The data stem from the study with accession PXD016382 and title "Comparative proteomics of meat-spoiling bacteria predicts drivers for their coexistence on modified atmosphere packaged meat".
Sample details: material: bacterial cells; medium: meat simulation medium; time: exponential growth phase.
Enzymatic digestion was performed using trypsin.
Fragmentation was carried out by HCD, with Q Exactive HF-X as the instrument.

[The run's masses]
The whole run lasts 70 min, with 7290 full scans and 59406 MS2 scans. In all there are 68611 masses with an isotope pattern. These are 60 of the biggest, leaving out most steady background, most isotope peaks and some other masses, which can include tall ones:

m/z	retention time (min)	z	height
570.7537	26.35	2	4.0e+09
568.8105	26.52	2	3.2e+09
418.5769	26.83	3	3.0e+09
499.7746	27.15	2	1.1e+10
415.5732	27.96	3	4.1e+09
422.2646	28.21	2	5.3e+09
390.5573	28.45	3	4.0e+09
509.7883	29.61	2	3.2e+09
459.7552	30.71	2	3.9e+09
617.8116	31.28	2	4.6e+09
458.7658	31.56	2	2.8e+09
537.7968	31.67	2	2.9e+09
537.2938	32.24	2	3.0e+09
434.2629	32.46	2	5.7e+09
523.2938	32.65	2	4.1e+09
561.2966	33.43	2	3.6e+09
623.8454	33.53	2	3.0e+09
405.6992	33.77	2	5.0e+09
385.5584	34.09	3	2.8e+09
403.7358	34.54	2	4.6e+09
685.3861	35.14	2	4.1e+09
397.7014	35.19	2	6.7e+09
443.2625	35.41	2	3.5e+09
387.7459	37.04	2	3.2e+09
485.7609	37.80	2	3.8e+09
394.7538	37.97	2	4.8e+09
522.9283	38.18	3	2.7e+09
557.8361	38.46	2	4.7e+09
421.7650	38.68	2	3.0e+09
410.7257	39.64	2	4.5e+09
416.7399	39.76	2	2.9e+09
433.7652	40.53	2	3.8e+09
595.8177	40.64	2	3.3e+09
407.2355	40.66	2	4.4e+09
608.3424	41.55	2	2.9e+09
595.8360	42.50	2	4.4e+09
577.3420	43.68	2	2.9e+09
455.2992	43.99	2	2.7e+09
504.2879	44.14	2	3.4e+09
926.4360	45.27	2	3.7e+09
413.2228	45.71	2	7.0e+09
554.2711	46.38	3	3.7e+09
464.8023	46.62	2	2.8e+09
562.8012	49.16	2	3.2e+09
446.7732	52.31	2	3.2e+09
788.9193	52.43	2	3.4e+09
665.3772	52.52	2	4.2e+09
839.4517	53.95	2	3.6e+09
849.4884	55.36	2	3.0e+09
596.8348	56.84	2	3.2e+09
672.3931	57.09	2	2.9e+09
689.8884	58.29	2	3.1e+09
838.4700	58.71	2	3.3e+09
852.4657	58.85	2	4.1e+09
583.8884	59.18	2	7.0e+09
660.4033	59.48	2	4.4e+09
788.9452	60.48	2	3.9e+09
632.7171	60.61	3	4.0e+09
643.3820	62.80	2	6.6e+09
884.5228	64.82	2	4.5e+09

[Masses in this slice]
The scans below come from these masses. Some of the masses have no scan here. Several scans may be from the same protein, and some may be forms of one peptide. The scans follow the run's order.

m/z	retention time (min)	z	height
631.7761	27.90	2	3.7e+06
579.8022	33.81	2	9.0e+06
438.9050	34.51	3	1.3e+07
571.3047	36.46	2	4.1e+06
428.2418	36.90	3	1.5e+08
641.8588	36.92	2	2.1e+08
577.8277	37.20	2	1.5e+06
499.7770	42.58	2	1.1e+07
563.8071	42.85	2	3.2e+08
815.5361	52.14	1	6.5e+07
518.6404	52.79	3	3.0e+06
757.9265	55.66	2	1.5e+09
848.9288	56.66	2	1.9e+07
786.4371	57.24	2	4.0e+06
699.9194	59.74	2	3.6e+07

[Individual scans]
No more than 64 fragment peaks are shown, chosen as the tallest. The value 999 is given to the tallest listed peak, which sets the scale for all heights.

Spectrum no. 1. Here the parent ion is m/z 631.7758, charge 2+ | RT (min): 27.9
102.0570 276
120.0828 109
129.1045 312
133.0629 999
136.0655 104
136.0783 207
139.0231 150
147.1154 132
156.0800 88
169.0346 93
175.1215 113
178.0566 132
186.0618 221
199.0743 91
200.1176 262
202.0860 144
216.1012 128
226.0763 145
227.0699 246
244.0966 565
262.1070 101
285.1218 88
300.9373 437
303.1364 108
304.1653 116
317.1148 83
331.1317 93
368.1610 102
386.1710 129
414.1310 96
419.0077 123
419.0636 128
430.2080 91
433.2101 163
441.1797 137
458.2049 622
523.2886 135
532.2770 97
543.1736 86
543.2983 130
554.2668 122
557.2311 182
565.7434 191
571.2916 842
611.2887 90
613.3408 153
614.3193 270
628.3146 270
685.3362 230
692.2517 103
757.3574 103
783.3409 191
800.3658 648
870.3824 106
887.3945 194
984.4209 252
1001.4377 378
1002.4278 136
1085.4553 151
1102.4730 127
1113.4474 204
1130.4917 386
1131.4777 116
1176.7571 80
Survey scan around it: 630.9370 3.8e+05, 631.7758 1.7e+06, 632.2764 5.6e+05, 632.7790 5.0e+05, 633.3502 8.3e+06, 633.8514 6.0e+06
Fragment assignments:
133.0629  y1
571.2916  b4
800.3658  b7
458.2049  b3
244.0966  y2-18
1130.4917  b10
1001.4377  b9
102.0570  imm. E
628.3146  b5
200.1176  b1
984.4209  b9-17
685.3362  b6
1113.4474  b10-17
887.3945  b8
783.3409  b7-17
565.7434  b10^2+
557.2311  b10-17^2+
202.0860  int(SN)
441.1797  b3-17
543.2983  a4
554.2668  b4-17
870.3824  b8-17
692.2517  y7
262.1070  y2
331.1317  int(SNE)
430.2080  a3
611.2887  b5-17
317.1148  int(DSN)
Best hit: [+43.0058]-REEIGGDSNEN
Confidence in the match: fairly confident
Other candidates: none
Protein: Large ribosomal subunit protein uL16 (rplP, A0A1D2KCY3)

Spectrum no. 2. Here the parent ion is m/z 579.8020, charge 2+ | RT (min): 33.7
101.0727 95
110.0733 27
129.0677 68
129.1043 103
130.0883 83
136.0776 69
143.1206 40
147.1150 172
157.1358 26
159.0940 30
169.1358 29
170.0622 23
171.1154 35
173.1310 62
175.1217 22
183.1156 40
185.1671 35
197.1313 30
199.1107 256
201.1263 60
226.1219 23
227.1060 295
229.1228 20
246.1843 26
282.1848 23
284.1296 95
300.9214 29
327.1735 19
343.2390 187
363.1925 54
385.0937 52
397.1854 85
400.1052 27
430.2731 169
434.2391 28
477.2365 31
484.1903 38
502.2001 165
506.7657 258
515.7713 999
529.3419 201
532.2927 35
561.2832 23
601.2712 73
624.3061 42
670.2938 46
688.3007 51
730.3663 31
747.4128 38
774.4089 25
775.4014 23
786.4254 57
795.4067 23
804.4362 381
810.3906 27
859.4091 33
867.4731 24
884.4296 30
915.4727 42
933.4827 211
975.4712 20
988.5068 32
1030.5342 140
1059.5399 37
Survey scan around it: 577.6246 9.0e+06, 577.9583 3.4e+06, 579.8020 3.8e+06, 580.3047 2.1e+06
Fragment assignments:
515.7713  y9^2+
804.4362  y7
227.1060  int(PE)
506.7657  y9-18^2+
199.1107  int(PE-28)
933.4827  y8
529.3419  y5
343.2390  y3
147.1150  y1
430.2731  y4
502.2001  int(PEGW[+31.9898])
1030.5342  y9
129.1043  y1-18
284.1296  int(PEG)
101.0727  a2
130.0883  y1-17
601.2712  int(PEGW[+31.9898]V)
129.0677  b2
786.4254  y7-18
688.3007  int(PEGW[+31.9898]VS)
915.4727  y8-18
747.4128  y6
197.1313  int(PV)
159.0940  imm. W
169.1358  int(PV-28)
246.1843  y2
226.1219  b3
Best hit: GAPEGW[+31.9898]VSPVK
Confidence in the match: fairly confident
Other candidates: none
Protein: Large ribosomal subunit protein uL16 (rplP, A0A1D2KCY3)

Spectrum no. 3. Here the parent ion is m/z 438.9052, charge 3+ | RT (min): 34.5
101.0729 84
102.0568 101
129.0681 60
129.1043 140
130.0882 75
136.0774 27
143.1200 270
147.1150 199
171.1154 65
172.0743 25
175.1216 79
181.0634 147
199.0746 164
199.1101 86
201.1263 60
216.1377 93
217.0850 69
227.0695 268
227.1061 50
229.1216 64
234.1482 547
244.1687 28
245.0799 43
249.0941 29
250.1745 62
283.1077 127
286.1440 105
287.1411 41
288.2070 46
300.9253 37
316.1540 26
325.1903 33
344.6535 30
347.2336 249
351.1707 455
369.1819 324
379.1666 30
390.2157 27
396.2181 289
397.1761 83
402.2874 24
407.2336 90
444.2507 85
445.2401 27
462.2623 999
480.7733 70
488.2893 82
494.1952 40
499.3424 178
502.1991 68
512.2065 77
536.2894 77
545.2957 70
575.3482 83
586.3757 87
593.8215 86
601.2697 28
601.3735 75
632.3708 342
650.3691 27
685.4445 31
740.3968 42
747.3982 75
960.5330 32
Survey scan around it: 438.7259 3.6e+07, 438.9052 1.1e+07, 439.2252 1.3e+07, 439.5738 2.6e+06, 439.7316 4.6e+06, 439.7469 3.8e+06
Fragment assignments:
396.2181  y10^3+
499.3424  y4
102.0568  imm. E
586.3757  y5
593.8215  y10^2+
101.0729  a2
175.1216  y1
536.2894  y9-18^2+
545.2957  y9^2+
480.7733  y8^2+
250.1745  y4^2+
129.0681  b2
960.5330  y8
685.4445  y6
402.2874  y3
Best hit: GAPEGW[+31.9898]VSPVKR
Confidence in the match: tentative
Other candidates: none
Protein: Large ribosomal subunit protein uL16 (rplP, A0A1D2KCY3), if the peptide is right

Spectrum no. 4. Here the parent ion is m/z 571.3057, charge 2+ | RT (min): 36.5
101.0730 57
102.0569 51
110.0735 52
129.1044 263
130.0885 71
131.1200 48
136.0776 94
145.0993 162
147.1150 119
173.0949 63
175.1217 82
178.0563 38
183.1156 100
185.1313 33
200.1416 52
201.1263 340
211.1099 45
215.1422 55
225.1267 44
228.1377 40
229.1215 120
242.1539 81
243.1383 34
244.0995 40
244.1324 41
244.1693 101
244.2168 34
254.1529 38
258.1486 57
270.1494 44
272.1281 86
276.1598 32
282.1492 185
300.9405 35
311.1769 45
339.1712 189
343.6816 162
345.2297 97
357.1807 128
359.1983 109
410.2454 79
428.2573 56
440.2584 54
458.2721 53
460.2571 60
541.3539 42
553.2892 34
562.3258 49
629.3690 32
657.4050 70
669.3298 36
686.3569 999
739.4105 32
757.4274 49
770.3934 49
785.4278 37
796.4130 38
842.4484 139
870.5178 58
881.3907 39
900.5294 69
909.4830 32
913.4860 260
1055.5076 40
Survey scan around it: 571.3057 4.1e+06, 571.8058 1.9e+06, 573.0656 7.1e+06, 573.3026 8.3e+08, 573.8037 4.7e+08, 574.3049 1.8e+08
Fragment assignments:
686.3569  y6
201.1263  a2
913.4860  y9
339.1712  b4-18
282.1492  b3-18
343.6816  y6^2+
842.4484  y8
357.1807  b4
229.1215  b2
345.2297  y3
175.1217  y1
460.2571  y4
102.0569  a1
211.1099  b2-18
228.1377  int(VAG)
254.1529  int(GVP)
785.4278  y7
669.3298  y6-17
Best hit: EVAGVPEDVAR
Confidence in the match: confident
Other candidates: none
Protein: Large ribosomal subunit protein uL16 (rplP, A0A1D2KCY3)

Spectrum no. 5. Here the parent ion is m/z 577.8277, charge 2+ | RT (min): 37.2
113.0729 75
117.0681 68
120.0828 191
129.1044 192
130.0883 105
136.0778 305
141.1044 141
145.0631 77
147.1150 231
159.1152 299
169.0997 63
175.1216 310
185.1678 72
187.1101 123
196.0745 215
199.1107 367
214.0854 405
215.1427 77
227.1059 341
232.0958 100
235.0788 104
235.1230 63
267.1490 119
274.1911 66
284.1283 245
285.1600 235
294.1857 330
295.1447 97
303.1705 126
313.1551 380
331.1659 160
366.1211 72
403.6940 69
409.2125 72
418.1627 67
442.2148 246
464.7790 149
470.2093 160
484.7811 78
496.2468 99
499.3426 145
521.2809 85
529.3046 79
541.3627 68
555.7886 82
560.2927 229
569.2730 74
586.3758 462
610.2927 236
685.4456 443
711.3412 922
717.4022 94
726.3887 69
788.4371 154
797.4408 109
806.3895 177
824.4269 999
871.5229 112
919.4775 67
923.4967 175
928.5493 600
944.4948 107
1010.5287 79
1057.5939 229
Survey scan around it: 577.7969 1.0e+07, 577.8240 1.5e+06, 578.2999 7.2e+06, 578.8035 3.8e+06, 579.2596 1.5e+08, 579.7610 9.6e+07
Fragment assignments:
928.5493  y8
586.3758  y5
685.4456  y6
199.1107  a2
227.1059  b2
175.1216  y1
442.2148  a4
284.1283  b3
1057.5939  y9
470.2093  b4
464.7790  y8^2+
499.3426  y4
871.5229  y7
529.3046  y9^2+
Best hit: PEGWVSPVKR
Confidence in the match: confident
Other candidates: none
Protein: Large ribosomal subunit protein uL16 (rplP, A0A1D2KCY3)

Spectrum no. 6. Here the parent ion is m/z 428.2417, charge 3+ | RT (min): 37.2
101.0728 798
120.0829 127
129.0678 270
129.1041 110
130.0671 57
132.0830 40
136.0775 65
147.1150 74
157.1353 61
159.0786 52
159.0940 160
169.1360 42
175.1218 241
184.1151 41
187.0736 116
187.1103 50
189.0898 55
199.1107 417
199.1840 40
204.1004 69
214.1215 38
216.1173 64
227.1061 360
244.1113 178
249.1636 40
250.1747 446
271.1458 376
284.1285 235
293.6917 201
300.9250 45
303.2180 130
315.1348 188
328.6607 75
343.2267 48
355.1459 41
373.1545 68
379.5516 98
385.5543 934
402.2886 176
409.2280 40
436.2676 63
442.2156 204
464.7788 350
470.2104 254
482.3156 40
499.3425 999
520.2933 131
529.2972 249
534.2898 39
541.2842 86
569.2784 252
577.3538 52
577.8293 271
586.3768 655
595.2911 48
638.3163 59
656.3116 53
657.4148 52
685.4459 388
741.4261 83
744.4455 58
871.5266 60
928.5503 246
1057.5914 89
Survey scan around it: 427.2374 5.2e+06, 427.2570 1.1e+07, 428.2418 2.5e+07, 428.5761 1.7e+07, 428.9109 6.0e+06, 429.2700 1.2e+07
Compared with scan 5, this peptide measures about 128.06 Da heavier. Shared peaks include scan 5's y4, y5, y6, y7, y8, y8^2+, y9 and y9^2+.
Fragment assignments:
499.3425  y4
385.5543  y10^3+
101.0728  a2
586.3768  y5
250.1747  y4^2+
199.1107  int(PE-28)
685.4459  y6
227.1061  int(PE)
464.7788  y8^2+
577.8293  y10^2+
129.0678  b2
470.2104  int(PEGW)
569.2784  int(PEGWV)
529.2972  y9^2+
928.5503  y8
175.1218  y1
284.1285  int(PEG)
293.6917  y5^2+
244.1113  int(GW)
402.2886  y3
159.0940  imm. W
520.2933  y9-18^2+
303.2180  y2
187.0736  int(EG)
1057.5914  y9
373.1545  int(EGW)
216.1173  int(GW-28)
436.2676  y7^2+
871.5266  y7
656.3116  int(PEGWVS)
159.0786  int(EG-28)
187.1103  int(VS)
343.2267  y6^2+
355.1459  int(EGW-18)
482.3156  y4-17
Best hit: GAPEGWVSPVKR
Confidence in the match: confident
Other candidates: none
Protein: Large ribosomal subunit protein uL16 (rplP, A0A1D2KCY3)

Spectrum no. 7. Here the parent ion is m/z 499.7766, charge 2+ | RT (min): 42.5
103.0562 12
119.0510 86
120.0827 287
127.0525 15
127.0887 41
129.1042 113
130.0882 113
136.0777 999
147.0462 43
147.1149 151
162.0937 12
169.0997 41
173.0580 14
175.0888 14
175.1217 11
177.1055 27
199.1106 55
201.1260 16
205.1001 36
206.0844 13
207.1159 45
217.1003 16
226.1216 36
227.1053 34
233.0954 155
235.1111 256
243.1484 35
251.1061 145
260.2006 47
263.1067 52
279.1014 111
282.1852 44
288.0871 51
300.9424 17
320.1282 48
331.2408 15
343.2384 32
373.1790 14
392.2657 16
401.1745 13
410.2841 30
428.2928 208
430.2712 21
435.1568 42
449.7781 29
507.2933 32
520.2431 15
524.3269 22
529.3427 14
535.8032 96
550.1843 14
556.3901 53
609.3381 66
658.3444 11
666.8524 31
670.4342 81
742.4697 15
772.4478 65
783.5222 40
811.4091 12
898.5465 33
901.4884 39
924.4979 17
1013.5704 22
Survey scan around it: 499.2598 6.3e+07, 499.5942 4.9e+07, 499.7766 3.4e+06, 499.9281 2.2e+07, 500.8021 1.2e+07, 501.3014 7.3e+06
Relative to scan 5, this peptide measures about 156.10 Da lighter. The peaks in common include that scan's b2. Moved by the same mass: scan 5's y4 to 343.2384 (y3 here), y5 to 430.2712 (y4 here), y6 to 529.3427 (y5 here), y8 to 772.4478 (y7 here), y9 to 901.4884 (y8 here).
Fragment assignments:
147.1149  y1
129.1042  y1-18
130.0882  y1-17
772.4478  y7
199.1106  a2
901.4884  y8
227.1053  b2
343.2384  y3
430.2712  y4
529.3427  y5
Best hit: PEGWVSPVK
Confidence in the match: fairly confident
Other candidates: none
Protein: Large ribosomal subunit protein uL16 (rplP, A0A1D2KCY3)

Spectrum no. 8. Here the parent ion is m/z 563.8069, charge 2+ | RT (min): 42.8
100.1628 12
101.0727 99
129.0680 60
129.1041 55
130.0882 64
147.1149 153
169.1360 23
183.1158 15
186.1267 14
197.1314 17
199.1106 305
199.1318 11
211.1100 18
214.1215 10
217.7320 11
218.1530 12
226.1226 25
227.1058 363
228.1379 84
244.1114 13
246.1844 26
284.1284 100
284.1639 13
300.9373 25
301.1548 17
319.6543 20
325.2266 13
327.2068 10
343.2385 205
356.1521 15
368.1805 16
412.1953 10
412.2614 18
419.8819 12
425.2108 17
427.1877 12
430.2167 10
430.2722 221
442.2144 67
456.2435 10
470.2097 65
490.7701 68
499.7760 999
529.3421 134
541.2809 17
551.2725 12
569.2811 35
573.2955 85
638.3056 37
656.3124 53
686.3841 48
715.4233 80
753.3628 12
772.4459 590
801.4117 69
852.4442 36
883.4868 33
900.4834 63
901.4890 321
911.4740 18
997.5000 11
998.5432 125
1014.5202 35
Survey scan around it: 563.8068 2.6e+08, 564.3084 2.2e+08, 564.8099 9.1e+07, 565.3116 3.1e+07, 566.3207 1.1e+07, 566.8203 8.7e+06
Relative to scan 2, this peptide measures about 31.99 Da lighter. The peaks in common include that scan's b2, b3, y1, y2, y3, y4 and y5. Moved by the same mass, divided by the ion's charge: that scan's y6 to 715.4233, y7 to 772.4459, y8 to 901.4890, y9 to 998.5432, y9^2+ to 499.7760.
Fragment assignments:
499.7760  y9^2+
772.4459  y7
227.1058  int(PE)
901.4890  y8
199.1106  int(PE-28)
430.2722  y4
343.2385  y3
147.1149  y1
529.3421  y5
998.5432  y9
284.1284  int(PEG)
101.0727  a2
715.4233  y6
490.7701  y9-18^2+
470.2097  int(PEGW)
130.0882  y1-17
129.0680  b2
129.1041  y1-18
656.3124  int(PEGWVS)
569.2811  int(PEGWV)
883.4868  y8-18
246.1844  y2
226.1226  b3
169.1360  int(PV-28)
412.2614  y4-18
197.1314  int(PV)
325.2266  y3-18
244.1114  int(GW)
284.1639  int(VSP)
430.2167  int(GWVS)
Best hit: GAPEGWVSPVK
Confidence in the match: confident
Other candidates: none
Protein: Large ribosomal subunit protein uL16 (rplP, A0A1D2KCY3)

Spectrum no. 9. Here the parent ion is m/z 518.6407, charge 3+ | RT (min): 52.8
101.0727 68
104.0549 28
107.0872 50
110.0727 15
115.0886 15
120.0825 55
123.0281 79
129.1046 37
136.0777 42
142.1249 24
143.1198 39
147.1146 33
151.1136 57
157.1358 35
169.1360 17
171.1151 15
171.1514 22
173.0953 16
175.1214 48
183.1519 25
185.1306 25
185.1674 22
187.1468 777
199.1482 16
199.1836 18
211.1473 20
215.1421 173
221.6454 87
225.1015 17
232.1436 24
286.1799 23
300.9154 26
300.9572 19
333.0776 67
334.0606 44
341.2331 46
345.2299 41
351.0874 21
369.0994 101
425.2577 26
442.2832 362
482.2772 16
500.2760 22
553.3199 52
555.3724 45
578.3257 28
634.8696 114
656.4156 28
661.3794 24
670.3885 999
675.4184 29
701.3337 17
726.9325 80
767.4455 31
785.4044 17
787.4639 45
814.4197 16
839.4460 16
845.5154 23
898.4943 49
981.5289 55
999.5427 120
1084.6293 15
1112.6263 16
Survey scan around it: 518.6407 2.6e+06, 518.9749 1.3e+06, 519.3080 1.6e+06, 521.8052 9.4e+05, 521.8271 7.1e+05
Fragment assignments:
670.3885  y12^2+
187.1468  a2
442.2832  y4
215.1421  b2
999.5427  b9
634.8696  y11^2+
221.6454  y4^2+
726.9325  y13^2+
981.5289  b9-18
898.4943  b8
175.1214  y1
341.2331  int(ALR)
787.4639  y7
555.3724  b5
345.2299  y3
143.1198  int(IG-28)
157.1358  int(LA-28)
767.4455  b7
104.0549  imm. M
656.4156  y6
578.3257  y10^2+
425.2577  y4-17
185.1306  int(LA)
183.1519  int(LP-28)
232.1436  y2
661.3794  y12-18^2+
286.1799  b3
500.2760  b9^2+
211.1473  int(LP)
482.2772  int(LRPD)
1112.6263  b10
1084.6293  a10
171.1151  int(IG)
Best hit: TLALRPDMTLPIGR
Confidence in the match: confident
Other candidates: none
Protein: ATP phosphoribosyltransferase regulatory subunit (hisZ, A0A2X0QJT4)

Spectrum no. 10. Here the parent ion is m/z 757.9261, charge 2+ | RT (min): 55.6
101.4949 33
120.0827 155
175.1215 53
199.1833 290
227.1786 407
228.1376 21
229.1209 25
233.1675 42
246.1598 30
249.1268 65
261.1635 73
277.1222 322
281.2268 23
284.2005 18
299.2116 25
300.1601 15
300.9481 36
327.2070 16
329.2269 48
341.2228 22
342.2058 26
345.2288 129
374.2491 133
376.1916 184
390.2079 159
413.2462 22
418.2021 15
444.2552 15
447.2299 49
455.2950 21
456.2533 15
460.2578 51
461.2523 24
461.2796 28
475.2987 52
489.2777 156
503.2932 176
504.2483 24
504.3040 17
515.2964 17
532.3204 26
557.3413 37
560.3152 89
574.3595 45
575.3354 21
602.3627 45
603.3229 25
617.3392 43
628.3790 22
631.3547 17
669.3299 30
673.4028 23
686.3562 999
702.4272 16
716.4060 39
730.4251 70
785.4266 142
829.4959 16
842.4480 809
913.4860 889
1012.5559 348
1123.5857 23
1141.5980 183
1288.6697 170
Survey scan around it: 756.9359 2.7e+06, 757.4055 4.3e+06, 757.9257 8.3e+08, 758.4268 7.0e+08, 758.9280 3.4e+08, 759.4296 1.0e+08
Against scan 4, the neutral mass is about 373.24 Da heavier. The peaks in common include scan 4's y1, y3, y4, y6, y7, y8 and y9. Moved by the same mass: that scan's b2 to 602.3627 (b5 here), b4 to 730.4251 (b7 here).
Fragment assignments:
686.3562  y6
913.4860  y9
842.4480  y8
227.1786  b2
1012.5559  y10
277.1222  int(FE)
199.1833  a2
376.1916  int(FEV)
1141.5980  y11
503.2932  b4
1288.6697  y12
390.2079  int(LFE)
489.2777  int(LFEV)
120.0827  imm. F
785.4266  y7
374.2491  b3
345.2288  y3
261.1635  int(LF)
730.4251  b7
249.1268  int(FE-28)
175.1215  y1
475.2987  a4
460.2578  y4
447.2299  int(FEVA)
602.3627  b5
233.1675  int(LF-28)
669.3299  y6-17
246.1598  y2
229.1209  int(EV)
1123.5857  y11-18
673.4028  b6
228.1376  int(VAG)
702.4272  a7
829.4959  b8
327.2070  int(VAGV)
300.1601  int(EVA)
Best hit: ILFEVAGVPEDVAR
Confidence in the match: confident
Other candidates: none
Protein: Large ribosomal subunit protein uL16 (rplP, A0A1D2KCY3)

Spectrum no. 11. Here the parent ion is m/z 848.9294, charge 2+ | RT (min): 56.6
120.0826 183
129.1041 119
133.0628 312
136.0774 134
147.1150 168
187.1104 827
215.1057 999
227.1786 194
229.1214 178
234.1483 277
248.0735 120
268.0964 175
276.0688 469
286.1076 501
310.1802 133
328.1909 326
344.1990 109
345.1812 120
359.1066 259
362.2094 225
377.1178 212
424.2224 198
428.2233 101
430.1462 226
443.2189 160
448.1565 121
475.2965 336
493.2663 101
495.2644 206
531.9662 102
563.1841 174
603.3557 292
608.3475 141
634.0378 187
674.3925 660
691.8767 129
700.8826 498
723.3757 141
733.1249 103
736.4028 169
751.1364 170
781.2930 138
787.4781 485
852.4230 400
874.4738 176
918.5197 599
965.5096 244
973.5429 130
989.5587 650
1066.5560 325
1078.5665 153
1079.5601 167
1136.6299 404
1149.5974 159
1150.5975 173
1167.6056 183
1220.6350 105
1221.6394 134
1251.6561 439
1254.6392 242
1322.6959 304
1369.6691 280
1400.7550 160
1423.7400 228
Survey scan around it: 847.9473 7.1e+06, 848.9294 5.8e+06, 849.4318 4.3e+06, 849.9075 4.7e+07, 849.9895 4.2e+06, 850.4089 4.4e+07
Fragment assignments:
215.1057  b2
187.1104  a2
852.4230  y7
328.1909  b3
1066.5560  y9
1369.6691  y12
965.5096  y8
1254.6392  y11
495.2644  y4
424.2224  y3
1167.6056  y10
1150.5975  y10-18 iso1
147.1150  y1
443.2189  b4
1149.5974  y10-18
608.3475  y5
723.3757  y6
136.0774  imm. Y
310.1802  y2
129.1041  y1-18
Best hit: DVLDSTTIEDLANYK
Confidence in the match: confident
Other candidates: none
Protein: Rrf2 family transcriptional regulator (cymR, A0A1D2KB65)
Probably co-isolated: DC[+57.0215]TADFAMLAQLQSK (2+, m/z 849.91): y2 234.1483, b2 276.0688, y3 362.2094, b3 377.1178, b4 448.1565, y4 475.2965, b5 563.1841, y5 603.3557, y6 674.3925, b7 781.2930, y7 787.4781, y8 918.5197, y9 989.5587, y10 1136.6299, y11 1251.6561, y12 1322.6959, y13 1423.7400

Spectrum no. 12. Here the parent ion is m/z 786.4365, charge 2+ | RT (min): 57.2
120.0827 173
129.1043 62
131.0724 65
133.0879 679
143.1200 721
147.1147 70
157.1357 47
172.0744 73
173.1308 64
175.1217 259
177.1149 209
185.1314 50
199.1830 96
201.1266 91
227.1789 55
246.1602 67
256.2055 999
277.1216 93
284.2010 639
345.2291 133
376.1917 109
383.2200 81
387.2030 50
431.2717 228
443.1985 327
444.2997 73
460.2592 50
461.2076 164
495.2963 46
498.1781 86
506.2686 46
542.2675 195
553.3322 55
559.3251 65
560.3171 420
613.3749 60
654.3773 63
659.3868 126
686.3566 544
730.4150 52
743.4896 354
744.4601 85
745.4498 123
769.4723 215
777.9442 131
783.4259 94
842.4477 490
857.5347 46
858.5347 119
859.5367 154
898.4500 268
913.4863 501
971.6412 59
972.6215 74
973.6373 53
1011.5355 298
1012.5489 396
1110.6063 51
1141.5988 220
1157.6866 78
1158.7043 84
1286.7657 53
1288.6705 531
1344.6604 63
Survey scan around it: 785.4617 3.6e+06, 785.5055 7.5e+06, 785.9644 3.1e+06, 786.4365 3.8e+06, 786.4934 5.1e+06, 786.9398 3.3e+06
Compared with scan 10, this peptide measures about 57.02 Da heavier. The peaks in common include scan 10's y3, y4, y6, y8, y9, y10, y11 and y12. Shifted by that mass: scan 10's b2 to 284.2010, b3 to 431.2717, b4 to 560.3171, b5 to 659.3868.
Fragment assignments:
256.2055  a2
143.1200  a1
284.2010  b2
686.3566  y6
1288.6705  y12
913.4863  y9
842.4477  y8
560.3171  b4
1012.5489  y10
175.1217  y1
431.2717  b3
1141.5988  y11
120.0827  imm. F
345.2291  y3
659.3868  b5
376.1917  int(FEV)
277.1216  int(FE)
246.1602  y2
460.2592  y4
Best hit: [+57.0215]-ILFEVAGVPEDVAR
Confidence in the match: leaning
Other candidates: none
Protein: Large ribosomal subunit protein uL16 (rplP, A0A1D2KCY3), if the peptide is right

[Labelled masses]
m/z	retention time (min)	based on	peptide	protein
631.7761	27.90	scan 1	[+43.0058]-REEIGGDSNEN	rplP
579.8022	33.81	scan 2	GAPEGW[+31.9898]VSPVK	rplP
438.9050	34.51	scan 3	GAPEGW[+31.9898]VSPVKR (only a guess)	rplP, if the peptide is right
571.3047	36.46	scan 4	EVAGVPEDVAR	rplP
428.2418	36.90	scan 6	GAPEGWVSPVKR	rplP
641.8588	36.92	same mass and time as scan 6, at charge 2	GAPEGWVSPVKR	rplP
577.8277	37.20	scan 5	PEGWVSPVKR	rplP
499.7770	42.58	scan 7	PEGWVSPVK	rplP
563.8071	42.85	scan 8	GAPEGWVSPVK	rplP
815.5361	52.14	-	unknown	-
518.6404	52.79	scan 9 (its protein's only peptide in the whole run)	TLALRPDMTLPIGR	hisZ (rests on one peptide)
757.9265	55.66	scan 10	ILFEVAGVPEDVAR	rplP
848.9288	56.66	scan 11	DVLDSTTIEDLANYK	cymR
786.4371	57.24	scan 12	[+57.0215]-ILFEVAGVPEDVAR (uncertain)	rplP, if the peptide is right
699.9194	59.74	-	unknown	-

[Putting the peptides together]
- Scans 1, 2, 4, 5, 6, 7, 8 and 10: 7 peptides of Large ribosomal subunit protein uL16 (rplP, A0A1D2KCY3). These scans cover residues 88-99, 102-115 and 134-144 of its 144 residues. Scans 3 and 12 may belong here too.